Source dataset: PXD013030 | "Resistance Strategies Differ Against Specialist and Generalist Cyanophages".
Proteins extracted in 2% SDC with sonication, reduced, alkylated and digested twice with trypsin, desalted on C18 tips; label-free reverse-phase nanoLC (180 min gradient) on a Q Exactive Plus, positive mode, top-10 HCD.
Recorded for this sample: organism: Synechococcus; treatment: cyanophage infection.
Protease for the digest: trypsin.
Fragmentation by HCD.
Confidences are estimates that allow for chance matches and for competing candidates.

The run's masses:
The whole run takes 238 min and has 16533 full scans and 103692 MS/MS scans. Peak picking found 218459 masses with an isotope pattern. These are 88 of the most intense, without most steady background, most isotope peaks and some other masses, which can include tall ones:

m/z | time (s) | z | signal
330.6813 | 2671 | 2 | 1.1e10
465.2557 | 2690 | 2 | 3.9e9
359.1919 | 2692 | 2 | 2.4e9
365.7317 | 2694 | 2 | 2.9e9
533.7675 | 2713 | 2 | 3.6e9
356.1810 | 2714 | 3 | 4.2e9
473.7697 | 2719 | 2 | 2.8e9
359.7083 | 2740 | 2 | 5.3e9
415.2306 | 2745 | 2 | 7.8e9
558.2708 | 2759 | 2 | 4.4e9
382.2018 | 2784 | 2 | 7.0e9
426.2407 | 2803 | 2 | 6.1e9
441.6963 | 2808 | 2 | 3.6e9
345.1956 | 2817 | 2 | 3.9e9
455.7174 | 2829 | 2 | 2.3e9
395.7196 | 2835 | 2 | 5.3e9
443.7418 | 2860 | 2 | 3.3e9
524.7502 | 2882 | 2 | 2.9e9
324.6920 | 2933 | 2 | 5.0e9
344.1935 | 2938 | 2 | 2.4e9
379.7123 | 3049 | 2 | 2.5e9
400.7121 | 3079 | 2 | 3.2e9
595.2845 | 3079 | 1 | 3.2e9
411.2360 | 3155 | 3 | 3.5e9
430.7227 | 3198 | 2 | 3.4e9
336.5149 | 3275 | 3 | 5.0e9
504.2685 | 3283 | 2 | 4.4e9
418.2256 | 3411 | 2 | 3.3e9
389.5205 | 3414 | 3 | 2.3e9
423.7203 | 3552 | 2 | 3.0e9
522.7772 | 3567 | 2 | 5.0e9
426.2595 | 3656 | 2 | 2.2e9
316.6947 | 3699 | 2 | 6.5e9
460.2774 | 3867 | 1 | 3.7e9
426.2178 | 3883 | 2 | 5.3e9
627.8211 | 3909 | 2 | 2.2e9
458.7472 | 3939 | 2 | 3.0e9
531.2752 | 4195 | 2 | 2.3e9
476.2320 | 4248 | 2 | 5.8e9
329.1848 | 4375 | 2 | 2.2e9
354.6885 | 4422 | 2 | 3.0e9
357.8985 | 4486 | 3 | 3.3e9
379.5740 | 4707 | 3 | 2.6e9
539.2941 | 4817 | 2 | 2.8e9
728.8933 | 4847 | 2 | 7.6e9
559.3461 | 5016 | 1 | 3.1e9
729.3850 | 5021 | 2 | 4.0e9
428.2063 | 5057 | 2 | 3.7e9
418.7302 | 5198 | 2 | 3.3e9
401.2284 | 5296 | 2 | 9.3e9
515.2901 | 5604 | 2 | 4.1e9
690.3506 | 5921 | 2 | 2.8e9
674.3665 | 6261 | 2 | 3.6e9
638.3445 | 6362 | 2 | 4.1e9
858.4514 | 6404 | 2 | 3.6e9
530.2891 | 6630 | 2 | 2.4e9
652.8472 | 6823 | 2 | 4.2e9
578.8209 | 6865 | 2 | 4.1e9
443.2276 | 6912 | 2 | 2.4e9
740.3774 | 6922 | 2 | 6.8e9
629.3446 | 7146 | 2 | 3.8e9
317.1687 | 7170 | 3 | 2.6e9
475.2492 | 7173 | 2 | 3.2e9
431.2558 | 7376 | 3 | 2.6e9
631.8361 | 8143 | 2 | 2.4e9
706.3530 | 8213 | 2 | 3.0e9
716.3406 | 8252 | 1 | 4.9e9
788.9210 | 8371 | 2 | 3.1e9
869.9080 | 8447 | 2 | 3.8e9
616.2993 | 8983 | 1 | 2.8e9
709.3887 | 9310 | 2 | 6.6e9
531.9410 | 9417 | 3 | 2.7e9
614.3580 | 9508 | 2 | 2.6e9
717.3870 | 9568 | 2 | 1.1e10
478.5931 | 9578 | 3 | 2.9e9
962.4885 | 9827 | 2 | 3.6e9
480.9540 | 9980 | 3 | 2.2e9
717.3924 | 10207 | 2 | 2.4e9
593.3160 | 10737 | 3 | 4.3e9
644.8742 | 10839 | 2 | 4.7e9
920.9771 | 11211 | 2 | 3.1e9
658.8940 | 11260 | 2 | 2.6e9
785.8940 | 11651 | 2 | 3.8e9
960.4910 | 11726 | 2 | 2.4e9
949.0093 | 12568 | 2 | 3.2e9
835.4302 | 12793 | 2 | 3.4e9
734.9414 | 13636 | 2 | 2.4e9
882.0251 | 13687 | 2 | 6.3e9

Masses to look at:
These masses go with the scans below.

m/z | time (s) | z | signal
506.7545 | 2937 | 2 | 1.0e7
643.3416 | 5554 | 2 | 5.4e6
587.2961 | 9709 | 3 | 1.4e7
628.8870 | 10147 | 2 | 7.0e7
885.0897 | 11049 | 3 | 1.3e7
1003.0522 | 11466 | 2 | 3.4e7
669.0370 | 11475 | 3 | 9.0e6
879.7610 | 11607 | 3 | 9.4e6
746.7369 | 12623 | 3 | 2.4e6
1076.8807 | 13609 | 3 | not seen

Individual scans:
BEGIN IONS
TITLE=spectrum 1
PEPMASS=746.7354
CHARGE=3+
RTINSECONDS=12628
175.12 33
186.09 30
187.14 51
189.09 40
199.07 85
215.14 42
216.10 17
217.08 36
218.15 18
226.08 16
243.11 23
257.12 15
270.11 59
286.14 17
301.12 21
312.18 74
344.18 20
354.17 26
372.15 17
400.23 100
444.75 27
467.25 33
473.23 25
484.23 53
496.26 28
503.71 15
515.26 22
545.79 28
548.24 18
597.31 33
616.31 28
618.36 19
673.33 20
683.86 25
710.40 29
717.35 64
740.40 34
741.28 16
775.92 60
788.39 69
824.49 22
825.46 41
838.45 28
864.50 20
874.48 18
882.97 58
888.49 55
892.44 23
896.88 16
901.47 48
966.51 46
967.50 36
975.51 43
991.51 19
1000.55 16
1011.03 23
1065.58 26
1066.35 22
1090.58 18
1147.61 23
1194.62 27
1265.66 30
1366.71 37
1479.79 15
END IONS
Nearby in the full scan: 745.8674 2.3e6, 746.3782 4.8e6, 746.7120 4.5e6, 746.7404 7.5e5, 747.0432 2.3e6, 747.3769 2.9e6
Sequence: TLEEPPPQVVFVLATTDPQR with an M+1 precursor
Conf.: firm, 99%
Competing matches: none
Marked peaks: 175.12 y1, 187.14 a2, 215.14 b2, 344.18 b3, 400.23 y3, 473.23 b4, 515.26 y4, 616.31 y5, 618.36 internal-PPPQVV, 717.35 y6, 740.40 precursor-H2O+++, 788.39 y7, 825.46 y15-H2O++, 874.48 y16-NH3++, 892.44 b8, 901.47 y8, 991.51 b9, 1000.55 y9, 1090.58 b10, 1147.61 y10

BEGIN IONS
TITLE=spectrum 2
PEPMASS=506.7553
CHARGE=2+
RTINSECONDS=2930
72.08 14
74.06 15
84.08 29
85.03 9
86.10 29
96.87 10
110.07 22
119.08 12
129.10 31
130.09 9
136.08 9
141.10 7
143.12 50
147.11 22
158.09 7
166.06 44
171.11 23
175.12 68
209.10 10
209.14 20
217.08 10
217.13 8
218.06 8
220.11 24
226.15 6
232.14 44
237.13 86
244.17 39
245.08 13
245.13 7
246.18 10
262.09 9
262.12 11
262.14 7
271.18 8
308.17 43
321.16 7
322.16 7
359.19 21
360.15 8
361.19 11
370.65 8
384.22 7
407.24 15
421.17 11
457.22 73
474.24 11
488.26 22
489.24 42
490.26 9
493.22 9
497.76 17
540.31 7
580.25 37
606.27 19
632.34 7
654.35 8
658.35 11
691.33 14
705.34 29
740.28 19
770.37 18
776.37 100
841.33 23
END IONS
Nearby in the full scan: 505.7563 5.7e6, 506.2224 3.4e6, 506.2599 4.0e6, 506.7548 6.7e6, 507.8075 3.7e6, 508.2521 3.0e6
Sequence: VHAVVC[+57.0215]DGR
Conf.: firm, 99%
Competing matches: none
Marked peaks: 72.08 imm. V, 110.07 imm. H, 143.12 internal-AV-CO, 158.09 y1-NH3, 171.11 internal-AV, 175.12 y1, 209.10 internal-HA, 209.14 a2, 232.14 y2, 237.13 b2, 308.17 b3, 407.24 b4, 457.22 y8++, 606.27 y5, 705.34 y6, 776.37 y7

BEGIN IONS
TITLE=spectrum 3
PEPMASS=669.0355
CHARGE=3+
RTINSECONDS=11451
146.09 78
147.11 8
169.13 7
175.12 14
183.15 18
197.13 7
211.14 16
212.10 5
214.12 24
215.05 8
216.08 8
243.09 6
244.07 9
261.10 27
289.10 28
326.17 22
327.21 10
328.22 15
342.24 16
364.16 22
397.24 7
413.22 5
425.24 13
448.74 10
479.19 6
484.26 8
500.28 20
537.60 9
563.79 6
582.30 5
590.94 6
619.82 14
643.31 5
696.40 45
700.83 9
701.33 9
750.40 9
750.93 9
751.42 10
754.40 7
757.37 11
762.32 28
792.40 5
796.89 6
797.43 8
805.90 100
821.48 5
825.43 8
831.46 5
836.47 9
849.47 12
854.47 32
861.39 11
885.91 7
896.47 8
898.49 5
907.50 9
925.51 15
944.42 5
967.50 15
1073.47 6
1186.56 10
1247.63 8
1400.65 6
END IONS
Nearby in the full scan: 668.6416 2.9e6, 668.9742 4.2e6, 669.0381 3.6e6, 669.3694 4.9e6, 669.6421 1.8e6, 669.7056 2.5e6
Sequence: VNIC[+57.0215]PLGAAALAGTPVPIDR
Conf.: firm, 99%
Competing matches: none
Marked peaks: 175.12 y1, 214.12 b2, 326.17 internal-PID, 327.21 b3, 425.24 internal-VPID, 484.26 internal-IC[+57.0215]PL, 500.28 y4, 696.40 y6, 750.93 y16-H2O++, 751.42 y16-NH3++, 754.40 b7, 797.43 a8, 825.43 b8, 836.47 y8-H2O, 854.47 y8, 896.47 b9, 907.50 y9-H2O, 925.51 y9, 967.50 b10

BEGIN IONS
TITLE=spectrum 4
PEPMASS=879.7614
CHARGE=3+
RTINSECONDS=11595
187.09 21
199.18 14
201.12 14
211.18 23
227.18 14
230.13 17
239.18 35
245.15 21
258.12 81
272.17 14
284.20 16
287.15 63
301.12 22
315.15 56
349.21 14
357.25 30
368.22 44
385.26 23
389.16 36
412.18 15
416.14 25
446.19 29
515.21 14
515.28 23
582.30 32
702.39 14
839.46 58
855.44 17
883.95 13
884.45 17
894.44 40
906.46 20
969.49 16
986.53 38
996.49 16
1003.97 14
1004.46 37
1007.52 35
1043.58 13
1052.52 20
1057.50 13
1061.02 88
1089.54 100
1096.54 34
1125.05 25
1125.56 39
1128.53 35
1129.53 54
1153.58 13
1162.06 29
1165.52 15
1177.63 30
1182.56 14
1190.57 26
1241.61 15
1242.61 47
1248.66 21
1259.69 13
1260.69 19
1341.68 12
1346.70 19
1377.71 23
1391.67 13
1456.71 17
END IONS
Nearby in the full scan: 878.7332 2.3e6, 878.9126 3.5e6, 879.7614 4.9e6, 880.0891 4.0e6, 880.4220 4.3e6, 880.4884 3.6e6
Sequence: AWMAPADQPH[+57.0215]ENFVFPEEVLPR
Conf.: speculative, 20%
Competing matches: [+57.0215]-AWMAPADQPHENFVFPEEVLPR [speculative, 10%]
Marked peaks for the leading candidate: 230.13 a2, 258.12 b2, 272.17 y2, 385.26 y3, 389.16 b3, 412.18 internal-PADQ, 839.46 y7, 883.95 y14++, 884.45 y14++ 13C, 986.53 y8, 996.49 y16-H2O++, 1089.54 y18++, 1125.05 y19++, 1125.56 y19++ 13C, 1190.57 y20++, 1346.70 y11

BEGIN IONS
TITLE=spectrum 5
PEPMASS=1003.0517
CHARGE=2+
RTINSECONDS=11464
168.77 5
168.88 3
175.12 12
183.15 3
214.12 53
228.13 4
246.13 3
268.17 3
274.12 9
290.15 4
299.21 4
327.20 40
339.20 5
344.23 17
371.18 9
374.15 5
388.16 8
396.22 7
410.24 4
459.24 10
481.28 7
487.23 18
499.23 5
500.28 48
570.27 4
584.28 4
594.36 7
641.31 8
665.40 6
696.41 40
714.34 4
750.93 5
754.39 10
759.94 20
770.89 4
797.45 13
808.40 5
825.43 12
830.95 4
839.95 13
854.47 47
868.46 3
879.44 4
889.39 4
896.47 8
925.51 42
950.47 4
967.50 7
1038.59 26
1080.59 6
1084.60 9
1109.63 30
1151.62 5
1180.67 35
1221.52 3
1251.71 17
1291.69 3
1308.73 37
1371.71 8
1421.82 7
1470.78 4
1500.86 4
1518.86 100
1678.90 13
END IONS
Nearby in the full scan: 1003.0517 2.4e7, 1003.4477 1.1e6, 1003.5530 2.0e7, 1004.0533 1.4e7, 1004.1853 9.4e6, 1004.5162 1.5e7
The same neutral mass as scan 3, at another charge and at about the same time. Shared peaks include scan 3's b8, b9, b10, y1, y4, y6, y8 and y9.
Sequence: VNIC[+57.0215]PLGAAALAGTPVPIDR
Conf.: firm, 99%
Competing matches: none
Marked peaks: 175.12 y1, 214.12 b2, 228.13 internal-NI, 246.13 internal-IC[+57.0215]-CO, 268.17 internal-PLG, 274.12 internal-IC[+57.0215], 290.15 y2, 299.21 a3, 327.20 b3, 339.20 internal-PLGA, 371.18 internal-IC[+57.0215]P, 388.16 internal-NIC[+57.0215], 410.24 internal-PLGAA, 459.24 a4, 481.28 internal-PLGAAA, 487.23 b4, 500.28 y4, 584.28 b5, 696.41 y6, 750.93 y16-H2O++, 754.39 b7, 759.94 y16++, 797.45 y7, 808.40 b8-NH3, 825.43 b8, 830.95 y17-H2O++, 839.95 y17++, 854.47 y8, 879.44 b9-NH3, 896.47 b9, 925.51 y9, 967.50 b10, 1038.59 y10, 1080.59 b11, 1109.63 y11, 1151.62 b12, 1180.67 y12, 1251.71 y13, 1291.69 b14-H2O, 1308.73 y14, 1421.82 y15, 1500.86 y16-H2O, 1518.86 y16, 1678.90 y17

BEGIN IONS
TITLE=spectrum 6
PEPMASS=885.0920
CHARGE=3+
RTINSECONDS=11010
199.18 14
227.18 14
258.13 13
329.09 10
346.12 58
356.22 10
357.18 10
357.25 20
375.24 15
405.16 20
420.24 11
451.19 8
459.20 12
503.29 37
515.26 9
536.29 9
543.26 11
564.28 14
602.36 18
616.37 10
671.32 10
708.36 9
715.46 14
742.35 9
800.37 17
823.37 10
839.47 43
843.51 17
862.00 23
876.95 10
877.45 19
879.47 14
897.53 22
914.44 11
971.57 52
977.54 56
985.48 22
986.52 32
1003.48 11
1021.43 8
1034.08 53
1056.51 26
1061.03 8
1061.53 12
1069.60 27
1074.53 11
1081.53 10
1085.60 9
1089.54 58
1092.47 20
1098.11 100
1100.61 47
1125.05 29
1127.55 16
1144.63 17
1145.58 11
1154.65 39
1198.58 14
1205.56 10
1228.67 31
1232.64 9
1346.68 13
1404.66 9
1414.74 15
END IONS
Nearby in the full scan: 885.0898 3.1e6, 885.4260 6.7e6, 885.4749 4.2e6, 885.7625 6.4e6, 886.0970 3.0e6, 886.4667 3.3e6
Sequence: AWM[+15.9949]APADQPH[+57.0215]ENFVFPEEVLPR
Conf.: speculative, 25%
Competing matches: AWM[+15.9949]APADQPHE[+57.0215]NFVFPEEVLPR [speculative, 5%]; AWM[+15.9949]APAD[+57.0215]QPHENFVFPEEVLPR [speculative, 5%]
Marked peaks for the leading candidate: 258.13 b2, 405.16 b3, 420.24 y7++, 823.37 b8-CH4SO, 839.47 y7, 986.52 y8, 1085.60 y9, 1089.54 y18++, 1125.05 y19++, 1198.58 y20++

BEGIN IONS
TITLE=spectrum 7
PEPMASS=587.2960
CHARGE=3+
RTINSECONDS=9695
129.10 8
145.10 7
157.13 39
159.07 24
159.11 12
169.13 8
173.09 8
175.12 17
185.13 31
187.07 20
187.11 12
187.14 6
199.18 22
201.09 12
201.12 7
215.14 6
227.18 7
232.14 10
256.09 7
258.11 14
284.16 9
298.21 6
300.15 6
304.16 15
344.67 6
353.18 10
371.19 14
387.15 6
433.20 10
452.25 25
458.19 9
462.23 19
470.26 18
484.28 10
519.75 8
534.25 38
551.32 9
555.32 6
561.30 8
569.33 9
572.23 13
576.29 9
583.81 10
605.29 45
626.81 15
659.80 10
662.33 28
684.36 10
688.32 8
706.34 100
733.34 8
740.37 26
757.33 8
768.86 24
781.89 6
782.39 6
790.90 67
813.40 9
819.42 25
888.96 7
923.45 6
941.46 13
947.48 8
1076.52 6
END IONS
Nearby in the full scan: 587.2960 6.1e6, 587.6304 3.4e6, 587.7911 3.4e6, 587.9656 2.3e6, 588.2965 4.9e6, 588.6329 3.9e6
Sequence: ALLGEAEEQITATEER
Conf.: firm, 99%
Competing matches: none
Marked peaks: 157.13 a2, 173.09 internal-TA, 175.12 y1, 185.13 b2, 187.07 internal-GE, 187.14 internal-IT-CO, 199.18 internal-LL-CO, 201.09 internal-EA, 215.14 internal-IT, 227.18 internal-LL, 258.11 internal-EQ, 298.21 b3, 300.15 internal-LGE, 304.16 y2, 344.67 y6-H2O++, 353.18 internal-EQI-H2O, 371.19 internal-EQI, 387.15 internal-EEQ, 433.20 y3, 458.19 internal-AEEQ, 484.28 b5, 534.25 y4, 555.32 b6, 605.29 y5, 684.36 b7, 688.32 y6-H2O, 706.34 y6, 813.40 b8, 819.42 y7, 923.45 b9-H2O, 941.46 b9, 947.48 y8, 1076.52 y9

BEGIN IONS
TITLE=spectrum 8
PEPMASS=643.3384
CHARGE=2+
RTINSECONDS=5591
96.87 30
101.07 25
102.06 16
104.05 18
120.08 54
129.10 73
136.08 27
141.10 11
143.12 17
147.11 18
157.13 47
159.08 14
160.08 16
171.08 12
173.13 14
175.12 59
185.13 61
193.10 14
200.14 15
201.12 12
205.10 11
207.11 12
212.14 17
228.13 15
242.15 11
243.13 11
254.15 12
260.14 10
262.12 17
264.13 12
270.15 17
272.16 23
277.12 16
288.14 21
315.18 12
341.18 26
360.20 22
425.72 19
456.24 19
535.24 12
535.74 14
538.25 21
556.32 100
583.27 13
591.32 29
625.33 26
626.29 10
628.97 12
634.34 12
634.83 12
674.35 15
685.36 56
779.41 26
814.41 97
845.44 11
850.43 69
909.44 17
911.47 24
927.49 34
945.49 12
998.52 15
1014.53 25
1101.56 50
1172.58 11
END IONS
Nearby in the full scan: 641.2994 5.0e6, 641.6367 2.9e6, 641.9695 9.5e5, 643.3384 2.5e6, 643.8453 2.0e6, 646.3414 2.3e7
Sequence: LASSLEEPVGQR
Conf.: good, 90%
Competing matches: none
Marked peaks: 101.07 imm. Q, 102.06 imm. E, 157.13 a2, 159.08 internal-AS, 173.13 internal-SL-CO, 175.12 y1, 185.13 b2, 201.12 internal-SL, 243.13 internal-LE, 254.15 b3-H2O, 272.16 b3, 341.18 b4-H2O, 360.20 y3, 556.32 y5, 634.34 precursor-H2O++, 634.83 precursor-NH3++, 685.36 y6, 814.41 y7, 927.49 y8, 1014.53 y9, 1101.56 y10

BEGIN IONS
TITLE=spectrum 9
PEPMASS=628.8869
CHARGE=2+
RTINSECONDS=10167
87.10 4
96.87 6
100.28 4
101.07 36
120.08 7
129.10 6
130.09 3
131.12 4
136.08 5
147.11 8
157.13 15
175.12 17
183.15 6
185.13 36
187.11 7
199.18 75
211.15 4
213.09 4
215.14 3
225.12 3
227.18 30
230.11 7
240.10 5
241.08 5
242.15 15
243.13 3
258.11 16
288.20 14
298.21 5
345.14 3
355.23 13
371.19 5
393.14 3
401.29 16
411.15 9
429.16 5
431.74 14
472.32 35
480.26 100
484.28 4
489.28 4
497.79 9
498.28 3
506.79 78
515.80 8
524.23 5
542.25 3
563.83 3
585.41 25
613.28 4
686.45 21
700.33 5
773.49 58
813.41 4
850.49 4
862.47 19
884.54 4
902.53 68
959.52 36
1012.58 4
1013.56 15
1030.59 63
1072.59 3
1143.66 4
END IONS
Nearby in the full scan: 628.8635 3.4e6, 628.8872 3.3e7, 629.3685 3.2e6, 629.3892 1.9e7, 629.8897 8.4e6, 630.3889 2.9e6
Sequence: LLQESTLALLR
Conf.: good, 90%
Competing matches: none
Marked peaks: 101.07 imm. Q, 157.13 internal-LA-CO, 175.12 y1, 185.13 internal-LA, 199.18 a2, 215.14 internal-TL, 227.18 b2, 230.11 internal-QE-CO, 240.10 internal-QE-H2O, 242.15 internal-LQ, 258.11 internal-QE, 288.20 y2, 298.21 internal-LAL, 345.14 internal-QES, 355.23 b3, 371.19 internal-LQE, 401.29 y3, 472.32 y4, 484.28 b4, 506.79 y9-H2O++, 515.80 y9++, 563.83 y10-NH3++, 585.41 y5, 686.45 y6, 773.49 y7, 902.53 y8, 1012.58 y9-H2O, 1013.56 y9-NH3, 1030.59 y9, 1143.66 y10

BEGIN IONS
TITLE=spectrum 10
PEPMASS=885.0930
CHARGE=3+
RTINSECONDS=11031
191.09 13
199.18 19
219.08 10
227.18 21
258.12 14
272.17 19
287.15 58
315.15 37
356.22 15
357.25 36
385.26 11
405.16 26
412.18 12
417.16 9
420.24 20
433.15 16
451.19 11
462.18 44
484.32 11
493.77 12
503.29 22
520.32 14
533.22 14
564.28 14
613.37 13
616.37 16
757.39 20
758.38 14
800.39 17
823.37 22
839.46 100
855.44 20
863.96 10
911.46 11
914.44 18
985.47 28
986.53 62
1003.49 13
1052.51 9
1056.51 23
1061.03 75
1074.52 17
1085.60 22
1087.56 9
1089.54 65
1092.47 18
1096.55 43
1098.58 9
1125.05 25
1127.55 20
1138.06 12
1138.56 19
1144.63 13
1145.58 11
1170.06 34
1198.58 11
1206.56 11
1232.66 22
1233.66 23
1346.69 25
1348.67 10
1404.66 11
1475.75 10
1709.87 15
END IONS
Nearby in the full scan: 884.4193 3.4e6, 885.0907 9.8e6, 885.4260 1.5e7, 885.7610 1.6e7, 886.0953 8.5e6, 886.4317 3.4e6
Sequence: [+57.0215]-AWM[+15.9949]APADQPHENFVFPEEVLPR
Conf.: fair, 70%
Competing matches: none
Marked peaks: 191.09 internal-M[+15.9949]A-CO, 219.08 internal-M[+15.9949]A, 272.17 y2, 287.15 a2, 315.15 b2, 385.26 y3, 405.16 internal-WM[+15.9949]A, 412.18 internal-PADQ, 420.24 y7++, 462.18 b3, 484.32 y4, 493.77 y8++, 533.22 b4, 613.37 y5, 839.46 y7, 855.44 y14++, 986.53 y8, 1003.49 y17-H2O++, 1052.51 y18-NH3++, 1061.03 y18++, 1085.60 y9, 1096.55 y19++, 1138.06 y20-CH4SO++, 1138.56 y20-CH4SO++ 13C, 1170.06 y20++, 1232.66 y10, 1233.66 y10 13C, 1475.75 y12, 1709.87 y14

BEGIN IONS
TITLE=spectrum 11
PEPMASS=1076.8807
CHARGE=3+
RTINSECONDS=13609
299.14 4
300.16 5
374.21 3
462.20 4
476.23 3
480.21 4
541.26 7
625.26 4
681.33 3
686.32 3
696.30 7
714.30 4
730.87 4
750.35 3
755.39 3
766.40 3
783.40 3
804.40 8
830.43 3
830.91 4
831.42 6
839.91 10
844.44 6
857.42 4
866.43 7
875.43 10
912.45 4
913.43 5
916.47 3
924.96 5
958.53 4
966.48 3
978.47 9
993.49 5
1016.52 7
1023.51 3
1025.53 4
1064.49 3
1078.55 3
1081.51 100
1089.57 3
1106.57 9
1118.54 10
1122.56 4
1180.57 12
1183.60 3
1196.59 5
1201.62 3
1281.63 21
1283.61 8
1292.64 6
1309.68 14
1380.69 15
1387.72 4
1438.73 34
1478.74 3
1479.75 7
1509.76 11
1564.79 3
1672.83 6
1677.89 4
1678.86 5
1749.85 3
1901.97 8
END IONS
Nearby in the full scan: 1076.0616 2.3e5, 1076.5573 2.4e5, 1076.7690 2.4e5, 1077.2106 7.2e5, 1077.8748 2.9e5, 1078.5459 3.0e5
Sequence: KLVDDASTYLGESVEAAVVTVPAYFNDAQR
Conf.: firm, 99%
Competing matches: none
Marked peaks: 300.16 internal-LGE, 374.21 y3, 541.26 y9++, 681.33 b13-H2O++, 730.87 b14-H2O++, 750.35 y6, 804.40 b15++, 830.43 b8, 830.91 b16-H2O++, 831.42 b16-H2O++ 13C, 839.91 b16++, 866.43 b17-H2O++, 875.43 b17++, 913.43 y7, 916.47 y17-H2O++, 924.96 b18++, 993.49 b9, 1016.52 b20-NH3++, 1064.49 y9-NH3, 1081.51 y9, 1106.57 b10, 1180.57 y10, 1281.63 y11, 1292.64 b12, 1380.69 y12, 1478.74 b14, 1479.75 y13, 1749.85 b17

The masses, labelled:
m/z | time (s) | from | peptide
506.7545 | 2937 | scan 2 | VHAVVC[+57.0215]DGR
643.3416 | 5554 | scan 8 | LASSLEEPVGQR
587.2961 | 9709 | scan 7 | ALLGEAEEQITATEER
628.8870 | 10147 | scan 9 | LLQESTLALLR
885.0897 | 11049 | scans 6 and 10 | [+57.0215]-AWM[+15.9949]APADQPHENFVFPEEVLPR (uncertain)
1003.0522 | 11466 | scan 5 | VNIC[+57.0215]PLGAAALAGTPVPIDR
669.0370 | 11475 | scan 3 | VNIC[+57.0215]PLGAAALAGTPVPIDR
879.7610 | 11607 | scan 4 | AWMAPADQPH[+57.0215]ENFVFPEEVLPR (only a guess)
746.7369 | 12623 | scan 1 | TLEEPPPQVVFVLATTDPQR with an M+1 precursor
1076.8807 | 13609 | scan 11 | KLVDDASTYLGESVEAAVVTVPAYFNDAQR